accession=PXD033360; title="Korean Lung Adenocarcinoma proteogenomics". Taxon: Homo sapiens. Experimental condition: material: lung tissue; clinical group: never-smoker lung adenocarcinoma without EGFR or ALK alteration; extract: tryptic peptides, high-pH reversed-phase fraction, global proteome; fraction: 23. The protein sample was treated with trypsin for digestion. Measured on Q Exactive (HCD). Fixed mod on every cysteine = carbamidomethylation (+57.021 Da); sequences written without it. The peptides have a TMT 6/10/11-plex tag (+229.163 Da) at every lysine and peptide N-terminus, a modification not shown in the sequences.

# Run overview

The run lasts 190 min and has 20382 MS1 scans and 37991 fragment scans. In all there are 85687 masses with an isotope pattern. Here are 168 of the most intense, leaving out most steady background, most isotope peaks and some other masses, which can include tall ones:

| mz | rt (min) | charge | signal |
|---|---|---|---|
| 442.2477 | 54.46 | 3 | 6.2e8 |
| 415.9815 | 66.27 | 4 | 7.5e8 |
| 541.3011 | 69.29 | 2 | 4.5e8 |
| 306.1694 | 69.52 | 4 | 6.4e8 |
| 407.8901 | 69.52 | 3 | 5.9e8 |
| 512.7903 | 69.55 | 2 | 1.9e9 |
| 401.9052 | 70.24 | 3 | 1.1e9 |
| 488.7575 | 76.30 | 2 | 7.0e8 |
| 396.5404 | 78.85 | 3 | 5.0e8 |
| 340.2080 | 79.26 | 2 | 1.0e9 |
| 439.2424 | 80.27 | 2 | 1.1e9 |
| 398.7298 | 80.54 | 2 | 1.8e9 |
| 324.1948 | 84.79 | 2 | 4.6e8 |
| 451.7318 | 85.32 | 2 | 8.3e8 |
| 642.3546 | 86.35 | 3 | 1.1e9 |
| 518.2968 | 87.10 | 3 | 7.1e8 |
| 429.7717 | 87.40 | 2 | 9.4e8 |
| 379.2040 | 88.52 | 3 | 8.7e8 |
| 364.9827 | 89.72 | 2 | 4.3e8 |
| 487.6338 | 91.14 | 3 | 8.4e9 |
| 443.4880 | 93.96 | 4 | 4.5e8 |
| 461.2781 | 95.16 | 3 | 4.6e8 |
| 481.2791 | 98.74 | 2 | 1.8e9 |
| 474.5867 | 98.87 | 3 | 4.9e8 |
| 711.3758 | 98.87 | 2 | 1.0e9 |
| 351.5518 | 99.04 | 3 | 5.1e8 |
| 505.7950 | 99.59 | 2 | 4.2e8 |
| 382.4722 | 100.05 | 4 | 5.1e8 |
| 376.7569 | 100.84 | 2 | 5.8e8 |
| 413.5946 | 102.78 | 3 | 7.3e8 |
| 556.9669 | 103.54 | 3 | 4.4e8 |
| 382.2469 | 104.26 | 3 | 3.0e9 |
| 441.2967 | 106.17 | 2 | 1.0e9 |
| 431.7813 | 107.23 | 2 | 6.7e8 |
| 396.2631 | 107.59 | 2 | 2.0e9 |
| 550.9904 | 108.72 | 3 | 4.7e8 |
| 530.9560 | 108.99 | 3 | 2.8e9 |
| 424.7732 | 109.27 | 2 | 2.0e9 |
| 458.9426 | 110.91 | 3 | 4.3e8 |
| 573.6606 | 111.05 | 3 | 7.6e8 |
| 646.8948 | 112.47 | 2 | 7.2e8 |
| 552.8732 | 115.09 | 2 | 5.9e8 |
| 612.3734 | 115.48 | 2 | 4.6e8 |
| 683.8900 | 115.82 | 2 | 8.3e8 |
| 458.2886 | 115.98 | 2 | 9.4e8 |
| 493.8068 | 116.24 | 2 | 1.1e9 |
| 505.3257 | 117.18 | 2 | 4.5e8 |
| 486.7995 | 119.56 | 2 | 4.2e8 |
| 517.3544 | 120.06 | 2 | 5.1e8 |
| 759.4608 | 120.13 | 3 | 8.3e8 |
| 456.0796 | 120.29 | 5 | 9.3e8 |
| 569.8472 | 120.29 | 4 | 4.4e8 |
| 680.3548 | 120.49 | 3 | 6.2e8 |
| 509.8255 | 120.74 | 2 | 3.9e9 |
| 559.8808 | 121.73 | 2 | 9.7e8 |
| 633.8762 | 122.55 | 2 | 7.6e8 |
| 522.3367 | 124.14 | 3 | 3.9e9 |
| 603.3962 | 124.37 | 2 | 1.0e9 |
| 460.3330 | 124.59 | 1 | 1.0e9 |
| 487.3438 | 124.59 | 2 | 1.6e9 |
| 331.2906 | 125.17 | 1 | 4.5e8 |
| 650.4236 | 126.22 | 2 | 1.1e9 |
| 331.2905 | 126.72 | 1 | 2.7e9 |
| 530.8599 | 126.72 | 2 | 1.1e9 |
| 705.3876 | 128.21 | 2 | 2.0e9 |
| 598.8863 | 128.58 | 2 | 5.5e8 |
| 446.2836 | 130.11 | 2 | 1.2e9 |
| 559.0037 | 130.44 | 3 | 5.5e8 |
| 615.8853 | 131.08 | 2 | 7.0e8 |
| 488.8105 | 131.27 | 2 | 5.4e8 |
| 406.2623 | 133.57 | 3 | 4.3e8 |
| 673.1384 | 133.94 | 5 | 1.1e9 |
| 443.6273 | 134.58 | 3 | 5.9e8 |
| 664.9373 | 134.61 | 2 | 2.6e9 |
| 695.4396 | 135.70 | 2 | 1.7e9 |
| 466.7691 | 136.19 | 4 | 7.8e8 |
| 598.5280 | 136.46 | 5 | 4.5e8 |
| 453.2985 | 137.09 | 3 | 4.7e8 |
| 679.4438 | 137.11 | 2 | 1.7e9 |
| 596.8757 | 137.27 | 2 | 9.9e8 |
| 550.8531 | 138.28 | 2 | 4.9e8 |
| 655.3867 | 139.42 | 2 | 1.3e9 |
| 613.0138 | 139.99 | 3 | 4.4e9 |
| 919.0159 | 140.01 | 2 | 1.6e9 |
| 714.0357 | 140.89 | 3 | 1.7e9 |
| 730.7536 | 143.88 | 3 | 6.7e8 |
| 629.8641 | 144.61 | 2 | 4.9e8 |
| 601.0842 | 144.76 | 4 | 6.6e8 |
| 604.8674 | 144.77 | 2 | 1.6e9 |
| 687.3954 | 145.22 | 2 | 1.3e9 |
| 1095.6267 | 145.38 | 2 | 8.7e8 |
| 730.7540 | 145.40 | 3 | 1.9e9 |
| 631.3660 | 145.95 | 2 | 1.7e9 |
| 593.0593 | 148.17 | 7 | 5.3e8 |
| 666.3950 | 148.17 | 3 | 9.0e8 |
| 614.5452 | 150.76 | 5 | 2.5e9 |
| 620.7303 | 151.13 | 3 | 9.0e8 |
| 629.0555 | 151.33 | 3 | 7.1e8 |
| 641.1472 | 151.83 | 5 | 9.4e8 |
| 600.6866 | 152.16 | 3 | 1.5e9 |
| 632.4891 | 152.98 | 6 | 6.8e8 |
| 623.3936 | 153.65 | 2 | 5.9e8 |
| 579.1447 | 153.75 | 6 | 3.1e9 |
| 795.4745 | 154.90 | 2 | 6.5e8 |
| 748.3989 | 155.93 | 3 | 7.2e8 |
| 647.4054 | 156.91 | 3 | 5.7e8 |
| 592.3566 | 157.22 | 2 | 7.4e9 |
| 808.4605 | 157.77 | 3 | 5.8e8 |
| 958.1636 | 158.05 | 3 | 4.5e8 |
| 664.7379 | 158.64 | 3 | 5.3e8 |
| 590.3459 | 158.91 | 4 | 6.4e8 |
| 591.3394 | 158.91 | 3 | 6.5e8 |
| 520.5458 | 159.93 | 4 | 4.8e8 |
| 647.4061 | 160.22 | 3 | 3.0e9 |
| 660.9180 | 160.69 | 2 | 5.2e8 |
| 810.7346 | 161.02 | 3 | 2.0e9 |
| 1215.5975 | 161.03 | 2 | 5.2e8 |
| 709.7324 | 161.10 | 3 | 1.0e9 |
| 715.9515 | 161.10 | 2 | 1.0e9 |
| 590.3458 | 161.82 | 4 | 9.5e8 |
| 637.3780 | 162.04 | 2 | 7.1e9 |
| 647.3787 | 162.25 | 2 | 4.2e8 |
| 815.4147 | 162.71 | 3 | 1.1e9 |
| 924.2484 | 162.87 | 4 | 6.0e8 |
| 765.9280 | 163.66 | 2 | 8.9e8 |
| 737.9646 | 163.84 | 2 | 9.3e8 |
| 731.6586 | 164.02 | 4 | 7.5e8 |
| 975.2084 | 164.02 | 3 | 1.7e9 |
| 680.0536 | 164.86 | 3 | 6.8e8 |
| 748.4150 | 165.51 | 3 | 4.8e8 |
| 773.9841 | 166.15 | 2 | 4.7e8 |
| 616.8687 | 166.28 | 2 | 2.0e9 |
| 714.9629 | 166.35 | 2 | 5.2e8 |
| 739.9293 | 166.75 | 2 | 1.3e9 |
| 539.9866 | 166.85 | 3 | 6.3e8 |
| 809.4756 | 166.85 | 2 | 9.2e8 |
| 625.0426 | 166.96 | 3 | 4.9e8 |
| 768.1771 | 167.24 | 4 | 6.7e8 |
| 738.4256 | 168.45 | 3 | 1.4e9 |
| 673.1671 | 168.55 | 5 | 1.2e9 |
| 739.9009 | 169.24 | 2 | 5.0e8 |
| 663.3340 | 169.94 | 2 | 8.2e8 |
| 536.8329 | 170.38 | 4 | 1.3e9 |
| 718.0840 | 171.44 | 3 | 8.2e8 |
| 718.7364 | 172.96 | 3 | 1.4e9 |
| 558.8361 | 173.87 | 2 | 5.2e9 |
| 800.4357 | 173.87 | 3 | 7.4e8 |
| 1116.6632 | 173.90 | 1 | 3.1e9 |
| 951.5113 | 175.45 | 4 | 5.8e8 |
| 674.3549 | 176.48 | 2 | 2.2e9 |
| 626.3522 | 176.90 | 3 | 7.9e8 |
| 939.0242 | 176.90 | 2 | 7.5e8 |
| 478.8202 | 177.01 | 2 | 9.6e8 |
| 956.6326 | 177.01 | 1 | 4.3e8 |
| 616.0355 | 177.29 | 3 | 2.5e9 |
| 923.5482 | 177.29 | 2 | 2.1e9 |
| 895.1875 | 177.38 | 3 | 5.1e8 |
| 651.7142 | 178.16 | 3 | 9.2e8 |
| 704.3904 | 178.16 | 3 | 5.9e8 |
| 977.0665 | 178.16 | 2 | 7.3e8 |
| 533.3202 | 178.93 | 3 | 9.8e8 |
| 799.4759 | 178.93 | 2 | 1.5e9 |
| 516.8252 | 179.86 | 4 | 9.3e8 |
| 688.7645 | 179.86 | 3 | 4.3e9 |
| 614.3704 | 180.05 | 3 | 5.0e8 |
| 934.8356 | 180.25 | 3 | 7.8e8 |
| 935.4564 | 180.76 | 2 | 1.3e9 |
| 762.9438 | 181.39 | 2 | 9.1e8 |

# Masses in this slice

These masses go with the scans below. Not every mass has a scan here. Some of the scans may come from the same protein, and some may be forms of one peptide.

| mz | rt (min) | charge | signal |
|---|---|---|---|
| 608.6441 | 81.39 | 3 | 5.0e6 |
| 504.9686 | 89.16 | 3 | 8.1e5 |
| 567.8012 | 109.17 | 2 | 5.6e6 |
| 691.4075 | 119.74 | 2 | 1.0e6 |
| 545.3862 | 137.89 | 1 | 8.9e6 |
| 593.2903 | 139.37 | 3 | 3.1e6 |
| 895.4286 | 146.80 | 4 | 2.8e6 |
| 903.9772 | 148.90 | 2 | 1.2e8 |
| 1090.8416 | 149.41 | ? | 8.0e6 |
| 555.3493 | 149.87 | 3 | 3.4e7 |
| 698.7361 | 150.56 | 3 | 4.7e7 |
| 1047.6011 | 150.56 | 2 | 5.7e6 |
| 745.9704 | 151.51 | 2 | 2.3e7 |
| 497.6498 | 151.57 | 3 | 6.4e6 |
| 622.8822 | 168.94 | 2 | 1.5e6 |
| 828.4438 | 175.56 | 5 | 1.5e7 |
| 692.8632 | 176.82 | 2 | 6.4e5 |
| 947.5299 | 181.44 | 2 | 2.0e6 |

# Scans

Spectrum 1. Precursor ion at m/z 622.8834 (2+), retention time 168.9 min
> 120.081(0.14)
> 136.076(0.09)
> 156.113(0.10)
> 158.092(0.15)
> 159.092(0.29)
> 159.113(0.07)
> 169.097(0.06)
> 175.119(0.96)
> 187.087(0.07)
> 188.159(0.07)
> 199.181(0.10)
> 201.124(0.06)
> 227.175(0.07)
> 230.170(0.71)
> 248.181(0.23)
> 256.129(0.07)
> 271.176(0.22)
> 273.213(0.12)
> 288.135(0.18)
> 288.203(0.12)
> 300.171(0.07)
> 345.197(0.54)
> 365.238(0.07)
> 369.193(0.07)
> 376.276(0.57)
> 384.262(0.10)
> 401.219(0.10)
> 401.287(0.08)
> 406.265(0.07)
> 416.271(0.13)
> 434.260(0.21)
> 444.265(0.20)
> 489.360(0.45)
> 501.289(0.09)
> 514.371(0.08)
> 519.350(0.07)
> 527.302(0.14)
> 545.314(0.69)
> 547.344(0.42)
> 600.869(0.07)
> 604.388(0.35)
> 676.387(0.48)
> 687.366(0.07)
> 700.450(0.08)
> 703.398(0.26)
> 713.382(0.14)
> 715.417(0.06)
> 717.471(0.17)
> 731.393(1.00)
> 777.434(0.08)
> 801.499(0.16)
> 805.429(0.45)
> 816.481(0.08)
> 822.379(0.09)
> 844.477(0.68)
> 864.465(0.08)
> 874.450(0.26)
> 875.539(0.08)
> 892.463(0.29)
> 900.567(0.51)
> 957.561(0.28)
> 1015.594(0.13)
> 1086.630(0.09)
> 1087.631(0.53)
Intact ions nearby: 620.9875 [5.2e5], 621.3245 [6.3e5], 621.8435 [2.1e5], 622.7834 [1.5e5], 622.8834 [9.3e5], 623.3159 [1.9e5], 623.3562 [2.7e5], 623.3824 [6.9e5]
Likeliest peptide: DVTWILLR
ID confidence: very strong
Protein: Vascular endothelial growth factor receptor 1 (FLT1, P17948)
Fragment ions:
> 120.081(0.14) ?
> 136.076(0.09) ?
> 156.113(0.10) ?
> 158.092(0.15) y1-NH3
> 159.092(0.29) Imm-W
> 159.113(0.07) ?
> 169.097(0.06) ?
> 175.119(0.96) y1
> 187.087(0.07) ?
> 188.159(0.07) ?
> 199.181(0.10) IL-CO internal
> 201.124(0.06) VT internal
> 227.175(0.07) IL internal
> 230.170(0.71) cleaved tag
> 248.181(0.23) ?
> 256.129(0.07) ?
> 271.176(0.22) y2-NH3
> 273.213(0.12) ?
> 288.135(0.18) TW internal
> 288.203(0.12) y2
> 300.171(0.07) WI internal
> 345.197(0.54) b1
> 365.238(0.07) ?
> 369.193(0.07) ?
> 376.276(0.57) ?
> 384.262(0.10) y3-NH3
> 401.219(0.10) TWI internal
> 401.287(0.08) y3
> 406.265(0.07) ?
> 416.271(0.13) a2
> 434.260(0.21) ?
> 444.265(0.20) b2
> 489.360(0.45) ?
> 501.289(0.09) ?
> 514.371(0.08) y4
> 519.350(0.07) ?
> 527.302(0.14) b3-H2O
> 545.314(0.69) b3
> 547.344(0.42) ?
> 600.869(0.07) ?
> 604.388(0.35) ?
> 676.387(0.48) ?
> 687.366(0.07) ?
> 700.450(0.08) y5
> 703.398(0.26) a4
> 713.382(0.14) b4-H2O
> 715.417(0.06) ?
> 717.471(0.17) ?
> 731.393(1.00) b4
> 777.434(0.08) ?
> 801.499(0.16) y6
> 805.429(0.45) ?
> 816.481(0.08) a5
> 822.379(0.09) ?
> 844.477(0.68) b5
> 864.465(0.08) ?
> 874.450(0.26) ?
> 875.539(0.08) ?
> 892.463(0.29) ?
> 900.567(0.51) y7
> 957.561(0.28) b6
> 1015.594(0.13) ?
> 1086.630(0.09) ?
> 1087.631(0.53) ?

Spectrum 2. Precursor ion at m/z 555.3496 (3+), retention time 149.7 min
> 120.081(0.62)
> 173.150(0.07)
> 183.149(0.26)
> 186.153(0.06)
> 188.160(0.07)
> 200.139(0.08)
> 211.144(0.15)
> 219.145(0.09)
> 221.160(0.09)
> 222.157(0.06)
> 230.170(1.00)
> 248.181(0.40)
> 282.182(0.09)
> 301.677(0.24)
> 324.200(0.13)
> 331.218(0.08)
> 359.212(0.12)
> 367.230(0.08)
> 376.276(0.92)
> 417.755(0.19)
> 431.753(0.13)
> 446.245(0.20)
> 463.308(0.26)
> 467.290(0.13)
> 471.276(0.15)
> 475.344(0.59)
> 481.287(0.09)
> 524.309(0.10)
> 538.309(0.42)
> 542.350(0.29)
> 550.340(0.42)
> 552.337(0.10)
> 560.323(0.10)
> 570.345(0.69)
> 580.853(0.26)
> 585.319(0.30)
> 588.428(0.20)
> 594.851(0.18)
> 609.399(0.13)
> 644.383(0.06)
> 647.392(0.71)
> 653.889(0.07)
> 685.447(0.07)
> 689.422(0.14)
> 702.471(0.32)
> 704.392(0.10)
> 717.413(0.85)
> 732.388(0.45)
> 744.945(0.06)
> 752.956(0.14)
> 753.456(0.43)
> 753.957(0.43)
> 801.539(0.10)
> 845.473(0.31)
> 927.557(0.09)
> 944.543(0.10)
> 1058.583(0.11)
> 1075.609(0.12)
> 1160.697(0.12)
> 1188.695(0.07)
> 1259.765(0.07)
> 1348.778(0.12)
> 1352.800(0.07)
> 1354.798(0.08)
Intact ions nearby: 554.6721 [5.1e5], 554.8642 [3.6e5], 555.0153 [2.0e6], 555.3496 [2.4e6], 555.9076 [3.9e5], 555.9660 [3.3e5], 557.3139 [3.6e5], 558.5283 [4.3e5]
Likeliest peptide: TDRFLVNLVK with an M+1 precursor
ID confidence: very strong
Protein: Afamin (AFM, P43652)
Fragment ions:
> 120.081(0.62) Imm-F
> 173.150(0.07) ?
> 183.149(0.26) ?
> 186.153(0.06) ?
> 188.160(0.07) ?
> 200.139(0.08) ?
> 211.144(0.15) ?
> 219.145(0.09) ?
> 221.160(0.09) ?
> 222.157(0.06) ?
> 230.170(1.00) cleaved tag
> 248.181(0.40) ?
> 282.182(0.09) ?
> 301.677(0.24) b3 2+
> 324.200(0.13) ?
> 331.218(0.08) b1
> 359.212(0.12) ?
> 367.230(0.08) ?
> 376.276(0.92) y1
> 417.755(0.19) ?
> 431.753(0.13) b5 2+
> 446.245(0.20) b2
> 463.308(0.26) ?
> 467.290(0.13) ?
> 471.276(0.15) ?
> 475.344(0.59) y2
> 481.287(0.09) b6 2+
> 524.309(0.10) ?
> 538.309(0.42) b7 2+
> 542.350(0.29) ?
> 550.340(0.42) ?
> 552.337(0.10) ?
> 560.323(0.10) ?
> 570.345(0.69) ?
> 580.853(0.26) ?
> 585.319(0.30) b3-NH3
> 588.428(0.20) y3
> 594.851(0.18) b8 2+
> 609.399(0.13) y8 2+
> 644.383(0.06) b9 2+
> 647.392(0.71) ?
> 653.889(0.07) ?
> 685.447(0.07) y4-NH3
> 689.422(0.14) ?
> 702.471(0.32) y4
> 704.392(0.10) ?
> 717.413(0.85) ?
> 732.388(0.45) b4-NH3
> 744.945(0.06) ?
> 752.956(0.14) ?
> 753.456(0.43) ?
> 753.957(0.43) ?
> 801.539(0.10) y5
> 845.473(0.31) b5-NH3
> 927.557(0.09) ?
> 944.543(0.10) b6-NH3
> 1058.583(0.11) b7-NH3
> 1075.609(0.12) b7
> 1160.697(0.12) a8
> 1188.695(0.07) b8
> 1259.765(0.07) ?
> 1348.778(0.12) ?
> 1352.800(0.07) ?
> 1354.798(0.08) ?

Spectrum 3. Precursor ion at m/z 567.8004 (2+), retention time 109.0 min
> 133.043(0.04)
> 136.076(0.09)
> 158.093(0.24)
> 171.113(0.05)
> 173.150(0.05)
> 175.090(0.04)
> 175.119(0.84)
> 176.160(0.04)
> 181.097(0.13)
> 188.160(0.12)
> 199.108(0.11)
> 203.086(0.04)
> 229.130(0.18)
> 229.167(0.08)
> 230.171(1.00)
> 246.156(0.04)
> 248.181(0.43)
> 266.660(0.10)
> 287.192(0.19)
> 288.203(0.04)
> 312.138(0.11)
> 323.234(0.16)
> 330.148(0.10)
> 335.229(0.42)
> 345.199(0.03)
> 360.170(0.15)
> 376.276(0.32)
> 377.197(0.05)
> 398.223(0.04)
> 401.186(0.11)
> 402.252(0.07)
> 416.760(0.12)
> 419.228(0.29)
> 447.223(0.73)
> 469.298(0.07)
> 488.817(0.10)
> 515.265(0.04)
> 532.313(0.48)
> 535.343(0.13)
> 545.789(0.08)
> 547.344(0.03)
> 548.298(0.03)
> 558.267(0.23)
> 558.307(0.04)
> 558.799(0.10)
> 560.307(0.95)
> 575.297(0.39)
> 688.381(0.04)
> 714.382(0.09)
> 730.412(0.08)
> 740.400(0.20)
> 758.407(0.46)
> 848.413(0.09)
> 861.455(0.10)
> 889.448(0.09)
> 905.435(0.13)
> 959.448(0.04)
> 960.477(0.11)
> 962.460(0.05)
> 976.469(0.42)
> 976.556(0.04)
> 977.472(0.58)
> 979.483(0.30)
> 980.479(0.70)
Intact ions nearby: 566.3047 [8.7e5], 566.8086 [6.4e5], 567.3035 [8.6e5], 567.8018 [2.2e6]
Likeliest peptide: GCIPTMAR
ID confidence: very strong
Protein: Mitochondrial 2-oxoglutarate/malate carrier protein (SLC25A11, Q02978)
Fragment ions:
> 133.043(0.04) Imm-C(cam)
> 136.076(0.09) ?
> 158.093(0.24) y1-NH3
> 171.113(0.05) PT-CO internal
> 173.150(0.05) ?
> 175.090(0.04) MA-CO internal
> 175.119(0.84) y1
> 176.160(0.04) ?
> 181.097(0.13) PT-H2O internal
> 188.160(0.12) ?
> 199.108(0.11) PT internal
> 203.086(0.04) MA internal
> 229.130(0.18) y2-NH3
> 229.167(0.08) ?
> 230.171(1.00) cleaved tag
> 246.156(0.04) y2
> 248.181(0.43) ?
> 266.660(0.10) ?
> 287.192(0.19) b1
> 288.203(0.04) ?
> 312.138(0.11) PTM-H2O internal
> 323.234(0.16) ?
> 330.148(0.10) PTM internal
> 335.229(0.42) ?
> 345.199(0.03) ?
> 360.170(0.15) y3-NH3
> 376.276(0.32) ?
> 377.197(0.05) y3
> 398.223(0.04) ?
> 401.186(0.11) PTMA internal
> 402.252(0.07) ?
> 416.760(0.12) ?
> 419.228(0.29) a2
> 447.223(0.73) b2
> 469.298(0.07) ?
> 488.817(0.10) ?
> 515.265(0.04) ?
> 532.313(0.48) a3
> 535.343(0.13) ?
> 545.789(0.08) ?
> 547.344(0.03) ?
> 548.298(0.03) ?
> 558.267(0.23) y5-NH3
> 558.307(0.04) ?
> 558.799(0.10) parent-H2O 2+
> 560.307(0.95) b3
> 575.297(0.39) y5
> 688.381(0.04) y6
> 714.382(0.09) ?
> 730.412(0.08) a5
> 740.400(0.20) b5-H2O
> 758.407(0.46) b5
> 848.413(0.09) y7
> 861.455(0.10) a6
> 889.448(0.09) b6
> 905.435(0.13) ?
> 959.448(0.04) ?
> 960.477(0.11) b7
> 962.460(0.05) ?
> 976.469(0.42) ?
> 976.556(0.04) ?
> 977.472(0.58) ?
> 979.483(0.30) ?
> 980.479(0.70) ?

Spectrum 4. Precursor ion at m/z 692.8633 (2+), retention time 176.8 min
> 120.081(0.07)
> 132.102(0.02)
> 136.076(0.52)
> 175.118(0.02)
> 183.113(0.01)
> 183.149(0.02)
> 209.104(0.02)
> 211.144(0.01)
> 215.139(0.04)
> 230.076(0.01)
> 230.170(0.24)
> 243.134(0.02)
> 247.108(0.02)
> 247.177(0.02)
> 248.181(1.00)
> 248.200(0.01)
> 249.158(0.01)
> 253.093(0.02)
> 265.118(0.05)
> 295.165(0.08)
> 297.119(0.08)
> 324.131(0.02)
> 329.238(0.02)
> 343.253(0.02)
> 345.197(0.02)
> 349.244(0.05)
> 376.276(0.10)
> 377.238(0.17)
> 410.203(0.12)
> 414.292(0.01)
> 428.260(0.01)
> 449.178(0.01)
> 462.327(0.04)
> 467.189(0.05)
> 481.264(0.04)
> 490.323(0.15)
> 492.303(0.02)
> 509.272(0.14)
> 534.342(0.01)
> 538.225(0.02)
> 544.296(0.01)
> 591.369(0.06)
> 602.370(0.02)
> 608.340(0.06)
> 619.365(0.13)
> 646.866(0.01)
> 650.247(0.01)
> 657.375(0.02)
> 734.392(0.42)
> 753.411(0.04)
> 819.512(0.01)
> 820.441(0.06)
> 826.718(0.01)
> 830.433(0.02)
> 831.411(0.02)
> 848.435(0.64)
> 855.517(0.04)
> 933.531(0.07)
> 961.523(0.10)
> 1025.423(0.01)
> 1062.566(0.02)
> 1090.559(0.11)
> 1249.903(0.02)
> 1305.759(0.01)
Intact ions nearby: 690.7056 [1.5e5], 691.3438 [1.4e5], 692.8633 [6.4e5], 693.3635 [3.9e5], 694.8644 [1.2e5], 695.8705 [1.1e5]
Likeliest peptide: FIEDNIEYI
ID confidence: very strong
Protein: Afamin (AFM, P43652)
Fragment ions:
> 120.081(0.07) Imm-F
> 132.102(0.02) y1
> 136.076(0.52) Imm-Y
> 175.118(0.02) ?
> 183.113(0.01) ?
> 183.149(0.02) ?
> 209.104(0.02) ?
> 211.144(0.01) ?
> 215.139(0.04) IE-CO internal
> 230.076(0.01) DN internal
> 230.170(0.24) cleaved tag
> 243.134(0.02) IE internal
> 247.108(0.02) ?
> 247.177(0.02) ?
> 248.181(1.00) ?
> 248.200(0.01) ?
> 249.158(0.01) ?
> 253.093(0.02) ?
> 265.118(0.05) ?
> 295.165(0.08) y2
> 297.119(0.08) ?
> 324.131(0.02) ?
> 329.238(0.02) ?
> 343.253(0.02) ?
> 345.197(0.02) ?
> 349.244(0.05) a1
> 376.276(0.10) ?
> 377.238(0.17) b1
> 410.203(0.12) ?
> 414.292(0.01) ?
> 428.260(0.01) ?
> 449.178(0.01) ?
> 462.327(0.04) a2
> 467.189(0.05) ?
> 481.264(0.04) ?
> 490.323(0.15) b2
> 492.303(0.02) ?
> 509.272(0.14) ?
> 534.342(0.01) ?
> 538.225(0.02) ?
> 544.296(0.01) ?
> 591.369(0.06) a3
> 602.370(0.02) ?
> 608.340(0.06) ?
> 619.365(0.13) b3
> 646.866(0.01) ?
> 650.247(0.01) ?
> 657.375(0.02) ?
> 734.392(0.42) b4
> 753.411(0.04) ?
> 819.512(0.01) ?
> 820.441(0.06) a5
> 826.718(0.01) ?
> 830.433(0.02) ?
> 831.411(0.02) b5-NH3
> 848.435(0.64) b5
> 855.517(0.04) ?
> 933.531(0.07) a6
> 961.523(0.10) b6
> 1025.423(0.01) ?
> 1062.566(0.02) a7
> 1090.559(0.11) b7
> 1249.903(0.02) ?
> 1305.759(0.01) ?

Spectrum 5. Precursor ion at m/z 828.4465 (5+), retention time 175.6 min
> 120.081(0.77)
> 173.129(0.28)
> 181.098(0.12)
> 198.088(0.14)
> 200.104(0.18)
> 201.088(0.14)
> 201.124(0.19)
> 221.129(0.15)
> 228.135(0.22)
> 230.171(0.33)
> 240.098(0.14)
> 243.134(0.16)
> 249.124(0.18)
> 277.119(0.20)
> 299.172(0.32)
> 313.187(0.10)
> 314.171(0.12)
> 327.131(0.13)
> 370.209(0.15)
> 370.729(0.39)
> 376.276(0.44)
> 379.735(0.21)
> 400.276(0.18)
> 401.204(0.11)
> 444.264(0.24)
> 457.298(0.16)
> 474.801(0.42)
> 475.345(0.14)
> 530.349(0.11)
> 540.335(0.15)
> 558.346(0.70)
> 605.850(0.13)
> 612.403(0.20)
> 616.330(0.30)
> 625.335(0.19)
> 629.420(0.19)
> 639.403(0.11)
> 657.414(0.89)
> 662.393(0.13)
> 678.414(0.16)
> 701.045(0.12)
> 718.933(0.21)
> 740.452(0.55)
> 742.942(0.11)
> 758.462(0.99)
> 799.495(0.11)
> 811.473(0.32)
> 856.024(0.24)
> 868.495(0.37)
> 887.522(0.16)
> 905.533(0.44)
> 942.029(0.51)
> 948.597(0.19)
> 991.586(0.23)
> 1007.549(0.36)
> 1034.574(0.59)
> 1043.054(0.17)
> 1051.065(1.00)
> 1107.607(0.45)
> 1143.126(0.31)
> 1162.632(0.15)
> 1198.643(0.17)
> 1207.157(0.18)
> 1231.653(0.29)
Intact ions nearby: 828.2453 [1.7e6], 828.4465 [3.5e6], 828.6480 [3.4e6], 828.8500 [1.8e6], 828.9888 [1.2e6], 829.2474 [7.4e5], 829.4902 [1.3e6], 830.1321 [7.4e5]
Likeliest peptide: GIGTVTFEQSIEAVQAISM(ox)FNGQLLFDRPMHVK
ID confidence: weak
Other possibilities: GIGTVTFEQSIEAVQAISMFNGQLLFDRPM(ox)HVK - very weak
The fragments leave the site open.
Protein: Heterogeneous nuclear ribonucleoprotein M (HNRNPM, P52272)
Fragment ions (best match):
> 120.081(0.77) Imm-F
> 173.129(0.28) ?
> 181.098(0.12) ?
> 198.088(0.14) ?
> 200.104(0.18) ?
> 201.088(0.14) ?
> 201.124(0.19) ?
> 221.129(0.15) ?
> 228.135(0.22) ?
> 230.171(0.33) cleaved tag
> 240.098(0.14) ?
> 243.134(0.16) ?
> 249.124(0.18) ?
> 277.119(0.20) ?
> 299.172(0.32) AVQ internal
> 313.187(0.10) QAI internal
> 314.171(0.12) IEA internal
> 327.131(0.13) ?
> 370.209(0.15) AVQA internal
> 370.729(0.39) ?
> 376.276(0.44) y1
> 379.735(0.21) ?
> 400.276(0.18) b2
> 401.204(0.11) SIEA internal
> 444.264(0.24) ?
> 457.298(0.16) b3
> 474.801(0.42) ?
> 475.345(0.14) y2
> 530.349(0.11) a4
> 540.335(0.15) b4-H2O
> 558.346(0.70) b4
> 605.850(0.13) ?
> 612.403(0.20) y3
> 616.330(0.30) ?
> 625.335(0.19) ?
> 629.420(0.19) a5
> 639.403(0.11) b5-H2O
> 657.414(0.89) b5
> 662.393(0.13) ?
> 678.414(0.16) ?
> 701.045(0.12) ?
> 718.933(0.21) ?
> 740.452(0.55) b6-H2O
> 742.942(0.11) y10 2+
> 758.462(0.99) b6
> 799.495(0.11) ?
> 811.473(0.32) ?
> 856.024(0.24) ?
> 868.495(0.37) ?
> 887.522(0.16) b7-H2O
> 905.533(0.44) b7
> 942.029(0.51) ?
> 948.597(0.19) ?
> 991.586(0.23) ?
> 1007.549(0.36) ?
> 1034.574(0.59) b8
> 1043.054(0.17) ?
> 1051.065(1.00) ?
> 1107.607(0.45) ?
> 1143.126(0.31) ?
> 1162.632(0.15) b9
> 1198.643(0.17) ?
> 1207.157(0.18) ?
> 1231.653(0.29) b10-H2O

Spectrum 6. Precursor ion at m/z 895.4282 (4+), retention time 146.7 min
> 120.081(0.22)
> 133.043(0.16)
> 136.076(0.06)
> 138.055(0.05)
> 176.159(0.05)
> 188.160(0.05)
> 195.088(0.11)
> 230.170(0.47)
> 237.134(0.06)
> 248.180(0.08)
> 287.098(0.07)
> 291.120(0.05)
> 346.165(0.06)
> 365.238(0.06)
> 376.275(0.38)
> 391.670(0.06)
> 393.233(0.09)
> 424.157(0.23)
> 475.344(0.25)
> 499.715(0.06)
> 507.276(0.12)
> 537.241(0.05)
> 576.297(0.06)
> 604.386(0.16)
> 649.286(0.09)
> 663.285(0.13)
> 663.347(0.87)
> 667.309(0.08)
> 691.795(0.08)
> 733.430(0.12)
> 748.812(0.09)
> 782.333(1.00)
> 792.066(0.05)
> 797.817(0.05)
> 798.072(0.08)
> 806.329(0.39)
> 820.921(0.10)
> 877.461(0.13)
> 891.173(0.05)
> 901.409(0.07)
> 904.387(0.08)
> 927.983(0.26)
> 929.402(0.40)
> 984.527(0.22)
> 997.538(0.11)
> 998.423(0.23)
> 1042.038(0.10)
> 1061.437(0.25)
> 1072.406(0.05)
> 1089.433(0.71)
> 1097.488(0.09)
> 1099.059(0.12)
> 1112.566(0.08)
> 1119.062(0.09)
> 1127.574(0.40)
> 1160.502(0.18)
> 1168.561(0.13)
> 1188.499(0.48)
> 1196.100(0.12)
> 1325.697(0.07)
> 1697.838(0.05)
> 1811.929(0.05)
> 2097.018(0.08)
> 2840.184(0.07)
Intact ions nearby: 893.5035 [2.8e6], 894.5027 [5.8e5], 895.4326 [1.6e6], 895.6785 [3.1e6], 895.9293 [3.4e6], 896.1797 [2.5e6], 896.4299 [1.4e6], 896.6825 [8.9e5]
Likeliest peptide: YNCDFCVHGNDITLTVDGRDTYEEVK
ID confidence: very strong
Protein: Ethanolamine-phosphate cytidylyltransferase (PCYT2, Q99447)
Fragment ions:
> 120.081(0.22) Imm-F
> 133.043(0.16) Imm-C(cam)
> 136.076(0.06) Imm-Y
> 138.055(0.05) ?
> 176.159(0.05) ?
> 188.160(0.05) ?
> 195.088(0.11) HG internal
> 230.170(0.47) cleaved tag
> 237.134(0.06) VH internal
> 248.180(0.08) ?
> 287.098(0.07) GND internal
> 291.120(0.05) ?
> 346.165(0.06) ?
> 365.238(0.06) a1
> 376.275(0.38) y1
> 391.670(0.06) ?
> 393.233(0.09) b1
> 424.157(0.23) HGND internal
> 475.344(0.25) y2
> 499.715(0.06) ?
> 507.276(0.12) b2
> 537.241(0.05) ?
> 576.297(0.06) ?
> 604.386(0.16) y3
> 649.286(0.09) ?
> 663.285(0.13) b8 2+
> 663.347(0.87) y9 2+
> 667.309(0.08) b3
> 691.795(0.08) b9 2+
> 733.430(0.12) y4
> 748.812(0.09) b10 2+
> 782.333(1.00) b4
> 792.066(0.05) ?
> 797.817(0.05) b11-NH3 2+
> 798.072(0.08) ?
> 806.329(0.39) b11 2+
> 820.921(0.10) y12 2+
> 877.461(0.13) y13 2+
> 891.173(0.05) parent-NH3 4+
> 901.409(0.07) a5
> 904.387(0.08) b13-H2O 2+
> 927.983(0.26) y14 2+
> 929.402(0.40) b5
> 984.527(0.22) y15 2+
> 997.538(0.11) y6
> 998.423(0.23) ?
> 1042.038(0.10) y16 2+
> 1061.437(0.25) a6
> 1072.406(0.05) b6-NH3
> 1089.433(0.71) b6
> 1097.488(0.09) ?
> 1099.059(0.12) y17 2+
> 1112.566(0.08) y7
> 1119.062(0.09) y18-NH3 2+
> 1127.574(0.40) y18 2+
> 1160.502(0.18) a7
> 1168.561(0.13) ?
> 1188.499(0.48) b7
> 1196.100(0.12) y19 2+
> 1325.697(0.07) y9
> 1697.838(0.05) ?
> 1811.929(0.05) ?
> 2097.018(0.08) ?
> 2840.184(0.07) ?

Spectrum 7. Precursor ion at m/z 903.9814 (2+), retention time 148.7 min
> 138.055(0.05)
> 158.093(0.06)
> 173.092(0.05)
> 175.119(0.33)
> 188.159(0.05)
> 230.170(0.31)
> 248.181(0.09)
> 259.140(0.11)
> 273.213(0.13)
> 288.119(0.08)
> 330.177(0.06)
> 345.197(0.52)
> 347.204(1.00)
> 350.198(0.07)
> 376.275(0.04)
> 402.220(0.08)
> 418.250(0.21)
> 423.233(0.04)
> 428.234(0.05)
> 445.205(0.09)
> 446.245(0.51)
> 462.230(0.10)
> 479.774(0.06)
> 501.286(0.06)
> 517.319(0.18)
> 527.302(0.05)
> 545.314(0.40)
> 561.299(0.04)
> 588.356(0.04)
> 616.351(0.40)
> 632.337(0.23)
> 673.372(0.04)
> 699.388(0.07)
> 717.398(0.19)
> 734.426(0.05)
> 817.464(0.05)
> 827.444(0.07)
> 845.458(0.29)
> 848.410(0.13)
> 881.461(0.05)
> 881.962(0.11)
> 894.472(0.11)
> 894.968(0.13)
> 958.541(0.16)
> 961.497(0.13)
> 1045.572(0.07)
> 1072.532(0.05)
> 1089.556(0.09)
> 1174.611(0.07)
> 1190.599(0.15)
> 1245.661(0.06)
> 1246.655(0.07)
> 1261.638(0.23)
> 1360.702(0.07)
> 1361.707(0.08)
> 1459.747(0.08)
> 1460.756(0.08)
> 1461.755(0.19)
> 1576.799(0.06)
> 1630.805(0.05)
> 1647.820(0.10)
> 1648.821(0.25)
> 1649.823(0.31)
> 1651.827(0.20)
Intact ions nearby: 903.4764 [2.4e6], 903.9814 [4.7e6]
Likeliest peptide: not identified

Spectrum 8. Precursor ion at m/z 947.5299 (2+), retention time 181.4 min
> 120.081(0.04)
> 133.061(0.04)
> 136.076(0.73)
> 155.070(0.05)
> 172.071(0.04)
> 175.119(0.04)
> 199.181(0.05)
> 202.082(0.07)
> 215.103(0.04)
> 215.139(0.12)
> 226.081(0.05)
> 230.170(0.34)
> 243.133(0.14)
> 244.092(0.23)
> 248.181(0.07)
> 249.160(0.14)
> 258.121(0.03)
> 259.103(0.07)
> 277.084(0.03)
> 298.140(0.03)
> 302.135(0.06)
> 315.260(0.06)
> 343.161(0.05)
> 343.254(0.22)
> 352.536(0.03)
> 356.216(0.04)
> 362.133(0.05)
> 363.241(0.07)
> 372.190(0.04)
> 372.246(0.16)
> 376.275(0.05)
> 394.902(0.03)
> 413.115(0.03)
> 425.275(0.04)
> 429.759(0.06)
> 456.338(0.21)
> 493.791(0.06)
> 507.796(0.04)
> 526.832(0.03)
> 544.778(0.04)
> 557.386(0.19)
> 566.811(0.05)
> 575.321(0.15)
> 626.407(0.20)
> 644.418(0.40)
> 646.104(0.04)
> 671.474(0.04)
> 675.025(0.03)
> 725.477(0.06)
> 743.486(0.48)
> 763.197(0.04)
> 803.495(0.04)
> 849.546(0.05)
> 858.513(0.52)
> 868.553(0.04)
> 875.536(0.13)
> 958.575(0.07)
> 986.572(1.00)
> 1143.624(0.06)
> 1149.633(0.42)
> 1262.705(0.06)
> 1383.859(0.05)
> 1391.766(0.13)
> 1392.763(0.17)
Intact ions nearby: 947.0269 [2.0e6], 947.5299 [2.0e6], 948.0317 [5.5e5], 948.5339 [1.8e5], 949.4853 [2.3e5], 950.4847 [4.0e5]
Likeliest peptide: ILTSVDQYLELIGNS
ID confidence: strong
Protein: Protein Niban 2 (NIBAN2, Q96TA1)
Fragment ions:
> 120.081(0.04) ?
> 133.061(0.04) ?
> 136.076(0.73) Imm-Y
> 155.070(0.05) ?
> 172.071(0.04) GN internal
> 175.119(0.04) ?
> 199.181(0.05) ?
> 202.082(0.07) y2-H2O
> 215.103(0.04) VD internal
> 215.139(0.12) LT internal
> 226.081(0.05) ?
> 230.170(0.34) cleaved tag
> 243.133(0.14) LE internal
> 244.092(0.23) DQ internal
> 248.181(0.07) ?
> 249.160(0.14) ?
> 258.121(0.03) ?
> 259.103(0.07) y3-H2O
> 277.084(0.03) ?
> 298.140(0.03) ?
> 302.135(0.06) SVD internal
> 315.260(0.06) a1
> 343.161(0.05) VDQ internal
> 343.254(0.22) b1
> 352.536(0.03) ?
> 356.216(0.04) LEL internal
> 362.133(0.05) ?
> 363.241(0.07) ?
> 372.190(0.04) y4-H2O
> 372.246(0.16) ?
> 376.275(0.05) ?
> 394.902(0.03) ?
> 413.115(0.03) ?
> 425.275(0.04) ?
> 429.759(0.06) ?
> 456.338(0.21) b2
> 493.791(0.06) ?
> 507.796(0.04) ?
> 526.832(0.03) ?
> 544.778(0.04) ?
> 557.386(0.19) b3
> 566.811(0.05) ?
> 575.321(0.15) ?
> 626.407(0.20) b4-H2O
> 644.418(0.40) b4
> 646.104(0.04) ?
> 671.474(0.04) ?
> 675.025(0.03) ?
> 725.477(0.06) b5-H2O
> 743.486(0.48) b5
> 763.197(0.04) ?
> 803.495(0.04) ?
> 849.546(0.05) ?
> 858.513(0.52) b6
> 868.553(0.04) ?
> 875.536(0.13) ?
> 958.575(0.07) a7
> 986.572(1.00) b7
> 1143.624(0.06) ?
> 1149.633(0.42) b8
> 1262.705(0.06) ?
> 1383.859(0.05) ?
> 1391.766(0.13) b10
> 1392.763(0.17) b10 isotope

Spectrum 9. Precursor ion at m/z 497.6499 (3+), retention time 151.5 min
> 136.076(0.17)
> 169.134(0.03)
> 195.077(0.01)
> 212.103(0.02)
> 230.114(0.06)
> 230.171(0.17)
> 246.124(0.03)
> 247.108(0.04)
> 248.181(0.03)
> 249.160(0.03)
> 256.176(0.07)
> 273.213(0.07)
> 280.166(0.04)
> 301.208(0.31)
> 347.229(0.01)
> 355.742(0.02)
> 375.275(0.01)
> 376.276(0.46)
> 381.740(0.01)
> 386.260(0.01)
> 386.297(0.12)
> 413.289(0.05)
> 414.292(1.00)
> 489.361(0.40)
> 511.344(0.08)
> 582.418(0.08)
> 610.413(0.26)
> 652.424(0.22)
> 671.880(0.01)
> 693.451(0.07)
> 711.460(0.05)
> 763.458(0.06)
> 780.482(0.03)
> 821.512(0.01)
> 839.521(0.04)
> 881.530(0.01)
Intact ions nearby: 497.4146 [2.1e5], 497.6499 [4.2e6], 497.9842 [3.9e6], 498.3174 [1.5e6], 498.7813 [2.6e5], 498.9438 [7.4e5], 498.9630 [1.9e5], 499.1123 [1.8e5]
Likeliest peptide: AIPVTQYLK
ID confidence: very strong
Protein: Afamin (AFM, P43652)
Fragment ions:
> 136.076(0.17) Imm-Y
> 169.134(0.03) ?
> 195.077(0.01) ?
> 212.103(0.02) TQ-H2O internal
> 230.114(0.06) TQ internal
> 230.171(0.17) cleaved tag
> 246.124(0.03) ?
> 247.108(0.04) ?
> 248.181(0.03) ?
> 249.160(0.03) ?
> 256.176(0.07) ?
> 273.213(0.07) a1
> 280.166(0.04) ?
> 301.208(0.31) b1
> 347.229(0.01) ?
> 355.742(0.02) ?
> 375.275(0.01) ?
> 376.276(0.46) y1
> 381.740(0.01) ?
> 386.260(0.01) ?
> 386.297(0.12) a2
> 413.289(0.05) ?
> 414.292(1.00) b2
> 489.361(0.40) y2
> 511.344(0.08) b3
> 582.418(0.08) a4
> 610.413(0.26) b4
> 652.424(0.22) y3
> 671.880(0.01) ?
> 693.451(0.07) b5-H2O
> 711.460(0.05) b5
> 763.458(0.06) y4-NH3
> 780.482(0.03) y4
> 821.512(0.01) b6-H2O
> 839.521(0.04) b6
> 881.530(0.01) y5

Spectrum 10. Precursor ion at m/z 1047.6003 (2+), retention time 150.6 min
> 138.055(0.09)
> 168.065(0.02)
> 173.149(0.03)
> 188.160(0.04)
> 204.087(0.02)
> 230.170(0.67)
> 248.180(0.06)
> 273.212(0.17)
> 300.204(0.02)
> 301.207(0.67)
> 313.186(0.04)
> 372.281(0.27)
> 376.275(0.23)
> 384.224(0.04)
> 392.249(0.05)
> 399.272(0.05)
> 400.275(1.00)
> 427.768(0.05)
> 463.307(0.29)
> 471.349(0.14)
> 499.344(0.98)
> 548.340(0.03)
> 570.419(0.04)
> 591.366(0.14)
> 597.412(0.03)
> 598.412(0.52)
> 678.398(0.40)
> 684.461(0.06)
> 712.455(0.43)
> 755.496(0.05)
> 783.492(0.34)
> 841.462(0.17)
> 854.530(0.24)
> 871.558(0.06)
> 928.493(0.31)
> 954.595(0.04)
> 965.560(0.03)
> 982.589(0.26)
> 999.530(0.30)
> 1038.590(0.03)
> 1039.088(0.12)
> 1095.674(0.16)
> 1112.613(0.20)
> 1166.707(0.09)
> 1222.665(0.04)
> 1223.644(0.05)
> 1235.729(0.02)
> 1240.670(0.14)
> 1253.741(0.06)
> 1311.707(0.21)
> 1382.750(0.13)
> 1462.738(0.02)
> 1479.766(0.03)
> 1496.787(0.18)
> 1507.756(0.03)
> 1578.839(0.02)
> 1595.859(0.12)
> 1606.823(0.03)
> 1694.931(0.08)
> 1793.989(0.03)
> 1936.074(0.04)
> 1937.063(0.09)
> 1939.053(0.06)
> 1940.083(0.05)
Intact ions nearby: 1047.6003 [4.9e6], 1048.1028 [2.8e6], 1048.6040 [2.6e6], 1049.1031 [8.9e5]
Likeliest peptide: AVVVNAAQLASYSQSK
ID confidence: very strong
Protein: Mitochondrial 2-oxoglutarate/malate carrier protein (SLC25A11, Q02978)
Fragment ions:
> 138.055(0.09) ?
> 168.065(0.02) ?
> 173.149(0.03) ?
> 188.160(0.04) ?
> 204.087(0.02) ?
> 230.170(0.67) cleaved tag
> 248.180(0.06) ?
> 273.212(0.17) a1
> 300.204(0.02) ?
> 301.207(0.67) b1
> 313.186(0.04) VVN internal
> 372.281(0.27) a2
> 376.275(0.23) y1
> 384.224(0.04) VVNA internal
> 392.249(0.05) ?
> 399.272(0.05) ?
> 400.275(1.00) b2
> 427.768(0.05) ?
> 463.307(0.29) y2
> 471.349(0.14) a3
> 499.344(0.98) b3
> 548.340(0.03) ?
> 570.419(0.04) a4
> 591.366(0.14) y3
> 597.412(0.03) ?
> 598.412(0.52) b4
> 678.398(0.40) y4
> 684.461(0.06) a5
> 712.455(0.43) b5
> 755.496(0.05) a6
> 783.492(0.34) b6
> 841.462(0.17) y5
> 854.530(0.24) b7
> 871.558(0.06) ?
> 928.493(0.31) y6
> 954.595(0.04) a8
> 965.560(0.03) b8-NH3
> 982.589(0.26) b8
> 999.530(0.30) y7
> 1038.590(0.03) parent-H2O 2+
> 1039.088(0.12) parent-NH3 2+
> 1095.674(0.16) b9
> 1112.613(0.20) y8
> 1166.707(0.09) b10
> 1222.665(0.04) y9-H2O
> 1223.644(0.05) y9-NH3
> 1235.729(0.02) b11-H2O
> 1240.670(0.14) y9
> 1253.741(0.06) b11
> 1311.707(0.21) y10
> 1382.750(0.13) y11
> 1462.738(0.02) ?
> 1479.766(0.03) y12-NH3
> 1496.787(0.18) y12
> 1507.756(0.03) ?
> 1578.839(0.02) y13-NH3
> 1595.859(0.12) y13
> 1606.823(0.03) ?
> 1694.931(0.08) y14
> 1793.989(0.03) y15
> 1936.074(0.04) ?
> 1937.063(0.09) ?
> 1939.053(0.06) ?
> 1940.083(0.05) ?

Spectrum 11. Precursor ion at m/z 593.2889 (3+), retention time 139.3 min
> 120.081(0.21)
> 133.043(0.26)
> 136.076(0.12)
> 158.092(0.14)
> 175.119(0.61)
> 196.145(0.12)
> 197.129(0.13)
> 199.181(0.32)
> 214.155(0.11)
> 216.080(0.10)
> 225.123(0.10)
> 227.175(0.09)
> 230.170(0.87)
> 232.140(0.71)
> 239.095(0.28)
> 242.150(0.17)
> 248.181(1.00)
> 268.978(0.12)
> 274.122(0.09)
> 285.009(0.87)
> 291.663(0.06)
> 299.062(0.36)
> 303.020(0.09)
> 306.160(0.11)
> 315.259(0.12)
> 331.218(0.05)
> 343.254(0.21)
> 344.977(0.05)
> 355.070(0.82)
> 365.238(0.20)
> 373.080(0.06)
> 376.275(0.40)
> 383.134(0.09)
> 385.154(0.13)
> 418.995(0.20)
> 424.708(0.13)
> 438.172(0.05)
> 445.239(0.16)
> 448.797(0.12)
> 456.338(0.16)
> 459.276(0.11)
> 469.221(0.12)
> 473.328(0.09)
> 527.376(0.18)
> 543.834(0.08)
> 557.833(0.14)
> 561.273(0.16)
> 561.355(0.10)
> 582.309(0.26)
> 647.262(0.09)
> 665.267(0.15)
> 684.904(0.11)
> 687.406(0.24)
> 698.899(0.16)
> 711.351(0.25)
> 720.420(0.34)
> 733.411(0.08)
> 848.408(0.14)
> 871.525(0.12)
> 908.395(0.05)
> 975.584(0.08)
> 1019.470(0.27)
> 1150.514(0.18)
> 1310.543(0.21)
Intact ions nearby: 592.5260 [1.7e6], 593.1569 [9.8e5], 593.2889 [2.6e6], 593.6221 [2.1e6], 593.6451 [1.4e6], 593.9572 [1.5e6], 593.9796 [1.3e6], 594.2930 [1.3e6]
Likeliest peptide: not identified

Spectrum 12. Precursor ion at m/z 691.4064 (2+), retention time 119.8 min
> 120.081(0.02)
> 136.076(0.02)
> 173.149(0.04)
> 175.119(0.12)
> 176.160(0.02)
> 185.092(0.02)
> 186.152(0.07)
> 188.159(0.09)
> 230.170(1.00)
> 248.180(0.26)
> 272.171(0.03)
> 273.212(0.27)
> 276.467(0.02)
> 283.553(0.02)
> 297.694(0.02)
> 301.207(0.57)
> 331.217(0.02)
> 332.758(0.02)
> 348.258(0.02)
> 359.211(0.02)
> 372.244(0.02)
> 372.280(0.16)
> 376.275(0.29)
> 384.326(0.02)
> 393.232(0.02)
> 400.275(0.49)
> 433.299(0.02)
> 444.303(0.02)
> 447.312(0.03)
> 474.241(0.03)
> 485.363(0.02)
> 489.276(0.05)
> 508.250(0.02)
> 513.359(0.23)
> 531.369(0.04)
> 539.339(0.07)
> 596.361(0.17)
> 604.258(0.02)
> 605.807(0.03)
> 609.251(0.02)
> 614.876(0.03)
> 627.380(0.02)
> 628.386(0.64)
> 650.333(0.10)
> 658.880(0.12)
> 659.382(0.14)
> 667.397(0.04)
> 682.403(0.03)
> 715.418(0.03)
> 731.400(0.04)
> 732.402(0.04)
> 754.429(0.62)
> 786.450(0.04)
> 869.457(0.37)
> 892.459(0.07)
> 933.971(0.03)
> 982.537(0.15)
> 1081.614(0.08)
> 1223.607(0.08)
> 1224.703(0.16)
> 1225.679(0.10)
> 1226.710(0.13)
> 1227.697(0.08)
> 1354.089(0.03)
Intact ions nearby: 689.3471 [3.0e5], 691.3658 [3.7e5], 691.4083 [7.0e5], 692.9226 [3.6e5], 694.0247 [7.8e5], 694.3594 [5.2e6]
Likeliest peptide: AVIN(deam)SAGYK
ID confidence: very strong
Protein: Protein Niban 2 (NIBAN2, Q96TA1)
Fragment ions:
> 120.081(0.02) ?
> 136.076(0.02) Imm-Y
> 173.149(0.04) ?
> 175.119(0.12) ?
> 176.160(0.02) ?
> 185.092(0.02) ?
> 186.152(0.07) ?
> 188.159(0.09) ?
> 230.170(1.00) cleaved tag
> 248.180(0.26) ?
> 272.171(0.03) ?
> 273.212(0.27) a1
> 276.467(0.02) ?
> 283.553(0.02) ?
> 297.694(0.02) ?
> 301.207(0.57) b1
> 331.217(0.02) ?
> 332.758(0.02) ?
> 348.258(0.02) ?
> 359.211(0.02) ?
> 372.244(0.02) ?
> 372.280(0.16) a2
> 376.275(0.29) y1
> 384.326(0.02) ?
> 393.232(0.02) ?
> 400.275(0.49) b2
> 433.299(0.02) ?
> 444.303(0.02) ?
> 447.312(0.03) ?
> 474.241(0.03) ?
> 485.363(0.02) a3
> 489.276(0.05) ?
> 508.250(0.02) ?
> 513.359(0.23) b3
> 531.369(0.04) ?
> 539.339(0.07) y2
> 596.361(0.17) y3
> 604.258(0.02) ?
> 605.807(0.03) ?
> 609.251(0.02) ?
> 614.876(0.03) ?
> 627.380(0.02) ?
> 628.386(0.64) b4
> 650.333(0.10) ?
> 658.880(0.12) ?
> 659.382(0.14) ?
> 667.397(0.04) y4
> 682.403(0.03) parent-H2O 2+
> 715.418(0.03) b5
> 731.400(0.04) ?
> 732.402(0.04) ?
> 754.429(0.62) y5
> 786.450(0.04) b6
> 869.457(0.37) y6
> 892.459(0.07) ?
> 933.971(0.03) ?
> 982.537(0.15) y7
> 1081.614(0.08) y8
> 1223.607(0.08) ?
> 1224.703(0.16) ?
> 1225.679(0.10) ?
> 1226.710(0.13) ?
> 1227.697(0.08) ?
> 1354.089(0.03) ?

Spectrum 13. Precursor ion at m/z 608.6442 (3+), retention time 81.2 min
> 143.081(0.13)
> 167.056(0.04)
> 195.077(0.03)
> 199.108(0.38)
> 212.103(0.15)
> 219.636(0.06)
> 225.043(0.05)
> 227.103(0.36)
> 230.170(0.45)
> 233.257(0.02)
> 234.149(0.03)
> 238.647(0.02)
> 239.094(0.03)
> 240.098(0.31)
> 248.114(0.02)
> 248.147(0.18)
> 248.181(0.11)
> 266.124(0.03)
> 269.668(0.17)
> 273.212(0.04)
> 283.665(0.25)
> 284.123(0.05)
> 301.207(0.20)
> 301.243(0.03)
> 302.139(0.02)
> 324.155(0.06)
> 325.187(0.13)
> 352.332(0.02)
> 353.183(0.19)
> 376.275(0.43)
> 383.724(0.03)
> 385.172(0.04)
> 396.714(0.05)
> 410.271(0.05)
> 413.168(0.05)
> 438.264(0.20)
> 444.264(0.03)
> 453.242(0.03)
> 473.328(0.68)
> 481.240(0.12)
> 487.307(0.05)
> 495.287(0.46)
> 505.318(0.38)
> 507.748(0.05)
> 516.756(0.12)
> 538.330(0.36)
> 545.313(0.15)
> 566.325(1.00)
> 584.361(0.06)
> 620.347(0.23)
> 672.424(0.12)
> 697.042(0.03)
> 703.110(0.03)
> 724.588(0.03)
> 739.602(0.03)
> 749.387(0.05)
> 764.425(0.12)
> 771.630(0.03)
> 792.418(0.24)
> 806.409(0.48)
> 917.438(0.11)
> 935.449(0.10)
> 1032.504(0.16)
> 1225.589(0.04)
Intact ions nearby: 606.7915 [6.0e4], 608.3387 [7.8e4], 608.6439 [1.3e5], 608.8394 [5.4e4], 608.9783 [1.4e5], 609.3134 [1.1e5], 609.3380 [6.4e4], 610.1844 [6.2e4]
Likeliest peptide: AHGAPEPEGEDEK
ID confidence: very strong
Protein: NF-kappa-B inhibitor beta (NFKBIB, Q15653)
Fragment ions:
> 143.081(0.13) ?
> 167.056(0.04) ?
> 195.077(0.03) ?
> 199.108(0.38) PE-CO internal
> 212.103(0.15) ?
> 219.636(0.06) b2 2+
> 225.043(0.05) ?
> 227.103(0.36) PE internal
> 230.170(0.45) cleaved tag
> 233.257(0.02) ?
> 234.149(0.03) ?
> 238.647(0.02) ?
> 239.094(0.03) ?
> 240.098(0.31) ?
> 248.114(0.02) ?
> 248.147(0.18) b3 2+
> 248.181(0.11) ?
> 266.124(0.03) HGA internal
> 269.668(0.17) ?
> 273.212(0.04) a1
> 283.665(0.25) b4 2+
> 284.123(0.05) PEG internal
> 301.207(0.20) b1
> 301.243(0.03) ?
> 302.139(0.02) ?
> 324.155(0.06) PEP internal
> 325.187(0.13) ?
> 352.332(0.02) ?
> 353.183(0.19) ?
> 376.275(0.43) y1
> 383.724(0.03) ?
> 385.172(0.04) ?
> 396.714(0.05) b6 2+
> 410.271(0.05) a2
> 413.168(0.05) EPEG internal
> 438.264(0.20) b2
> 444.264(0.03) ?
> 453.242(0.03) ?
> 473.328(0.68) ?
> 481.240(0.12) ?
> 487.307(0.05) y2-H2O
> 495.287(0.46) b3
> 505.318(0.38) y2
> 507.748(0.05) y7-H2O 2+
> 516.756(0.12) y7 2+
> 538.330(0.36) a4
> 545.313(0.15) ?
> 566.325(1.00) b4
> 584.361(0.06) ?
> 620.347(0.23) y3
> 672.424(0.12) ?
> 697.042(0.03) ?
> 703.110(0.03) ?
> 724.588(0.03) ?
> 739.602(0.03) ?
> 749.387(0.05) y4
> 764.425(0.12) a6
> 771.630(0.03) ?
> 792.418(0.24) b6
> 806.409(0.48) y5
> 917.438(0.11) y6-H2O
> 935.449(0.10) y6
> 1032.504(0.16) y7
> 1225.589(0.04) ?

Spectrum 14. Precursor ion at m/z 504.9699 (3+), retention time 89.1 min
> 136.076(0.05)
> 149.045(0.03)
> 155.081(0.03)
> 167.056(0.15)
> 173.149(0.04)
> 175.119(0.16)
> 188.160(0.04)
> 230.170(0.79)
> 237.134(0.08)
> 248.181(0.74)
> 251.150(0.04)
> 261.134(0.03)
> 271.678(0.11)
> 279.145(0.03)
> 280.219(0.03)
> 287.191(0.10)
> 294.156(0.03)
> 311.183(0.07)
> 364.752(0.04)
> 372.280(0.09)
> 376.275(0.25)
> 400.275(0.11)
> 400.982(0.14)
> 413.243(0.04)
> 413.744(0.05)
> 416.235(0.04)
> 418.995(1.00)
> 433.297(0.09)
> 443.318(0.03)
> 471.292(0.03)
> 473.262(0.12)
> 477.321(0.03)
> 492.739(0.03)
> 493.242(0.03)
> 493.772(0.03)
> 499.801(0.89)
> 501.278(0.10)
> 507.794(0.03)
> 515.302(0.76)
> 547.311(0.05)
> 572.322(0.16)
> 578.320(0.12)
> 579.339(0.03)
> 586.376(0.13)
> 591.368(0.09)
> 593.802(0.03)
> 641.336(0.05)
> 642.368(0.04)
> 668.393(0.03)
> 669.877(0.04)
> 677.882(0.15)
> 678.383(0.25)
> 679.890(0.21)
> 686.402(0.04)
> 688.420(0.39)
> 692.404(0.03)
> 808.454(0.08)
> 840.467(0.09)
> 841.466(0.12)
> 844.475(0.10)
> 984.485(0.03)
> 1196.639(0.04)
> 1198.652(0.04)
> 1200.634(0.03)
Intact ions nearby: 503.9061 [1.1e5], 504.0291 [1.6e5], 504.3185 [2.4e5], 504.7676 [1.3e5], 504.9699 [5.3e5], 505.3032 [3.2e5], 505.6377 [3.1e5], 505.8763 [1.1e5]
Likeliest peptide: GLDGPRPSQK
ID confidence: very strong
Protein: Neurobeachin (NBEA, Q8NFP9)
Fragment ions:
> 136.076(0.05) ?
> 149.045(0.03) ?
> 155.081(0.03) ?
> 167.056(0.15) ?
> 173.149(0.04) ?
> 175.119(0.16) ?
> 188.160(0.04) ?
> 230.170(0.79) cleaved tag
> 237.134(0.08) ?
> 248.181(0.74) ?
> 251.150(0.04) ?
> 261.134(0.03) ?
> 271.678(0.11) ?
> 279.145(0.03) ?
> 280.219(0.03) ?
> 287.191(0.10) b1
> 294.156(0.03) ?
> 311.183(0.07) GPR internal
> 364.752(0.04) ?
> 372.280(0.09) a2
> 376.275(0.25) y1
> 400.275(0.11) b2
> 400.982(0.14) ?
> 413.243(0.04) b6 2+
> 413.744(0.05) ?
> 416.235(0.04) ?
> 418.995(1.00) ?
> 433.297(0.09) ?
> 443.318(0.03) ?
> 471.292(0.03) y6 2+
> 473.262(0.12) ?
> 477.321(0.03) ?
> 492.739(0.03) ?
> 493.242(0.03) ?
> 493.772(0.03) ?
> 499.801(0.89) y7 2+
> 501.278(0.10) ?
> 507.794(0.03) ?
> 515.302(0.76) b3
> 547.311(0.05) ?
> 572.322(0.16) b4
> 578.320(0.12) ?
> 579.339(0.03) ?
> 586.376(0.13) ?
> 591.368(0.09) y3
> 593.802(0.03) ?
> 641.336(0.05) ?
> 642.368(0.04) ?
> 668.393(0.03) ?
> 669.877(0.04) ?
> 677.882(0.15) ?
> 678.383(0.25) ?
> 679.890(0.21) ?
> 686.402(0.04) ?
> 688.420(0.39) y4
> 692.404(0.03) ?
> 808.454(0.08) b6-NH3
> 840.467(0.09) ?
> 841.466(0.12) ?
> 844.475(0.10) ?
> 984.485(0.03) ?
> 1196.639(0.04) ?
> 1198.652(0.04) ?
> 1200.634(0.03) ?

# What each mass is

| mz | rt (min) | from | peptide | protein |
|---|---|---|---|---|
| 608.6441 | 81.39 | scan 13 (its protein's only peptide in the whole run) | AHGAPEPEGEDEK | NFKBIB (rests on one peptide) |
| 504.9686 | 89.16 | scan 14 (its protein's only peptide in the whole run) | GLDGPRPSQK | NBEA (rests on one peptide) |
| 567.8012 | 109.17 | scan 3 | GCIPTMAR | SLC25A11 |
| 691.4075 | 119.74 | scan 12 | AVIN(deam)SAGYK | NIBAN2 |
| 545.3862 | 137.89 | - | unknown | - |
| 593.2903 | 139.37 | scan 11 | unknown | - |
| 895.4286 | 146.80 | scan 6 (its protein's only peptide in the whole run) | YNCDFCVHGNDITLTVDGRDTYEEVK | PCYT2 (rests on one peptide) |
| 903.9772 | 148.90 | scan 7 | unknown | - |
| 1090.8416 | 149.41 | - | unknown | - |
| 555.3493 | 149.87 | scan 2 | TDRFLVNLVK with an M+1 precursor | AFM |
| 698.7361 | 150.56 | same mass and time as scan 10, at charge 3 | AVVVNAAQLASYSQSK | SLC25A11 |
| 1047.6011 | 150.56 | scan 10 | AVVVNAAQLASYSQSK | SLC25A11 |
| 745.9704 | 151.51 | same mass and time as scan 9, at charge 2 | AIPVTQYLK | AFM |
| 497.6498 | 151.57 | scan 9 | AIPVTQYLK | AFM |
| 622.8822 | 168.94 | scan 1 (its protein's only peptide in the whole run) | DVTWILLR | FLT1 (rests on one peptide) |
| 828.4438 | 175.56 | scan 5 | GIGTVTFEQSIEAVQAISM(ox)FNGQLLFDRPMHVK (site uncertain) | HNRNPM |
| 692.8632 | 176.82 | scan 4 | FIEDNIEYI | AFM |
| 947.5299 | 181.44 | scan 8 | ILTSVDQYLELIGNS | NIBAN2 |

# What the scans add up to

- Scans 2, 4 and 9: 3 peptides of Afamin (AFM, P43652). These scans cover residues 38-46, 206-214 and 547-556 of its 599 residues.
- Scans 3 and 10: 2 peptides of Mitochondrial 2-oxoglutarate/malate carrier protein (SLC25A11, Q02978). These scans cover residues 183-206 of its 314 residues.
- Scans 8 and 12: 2 peptides of Protein Niban 2 (NIBAN2, Q96TA1). These scans cover residues 115-138 of its 746 residues.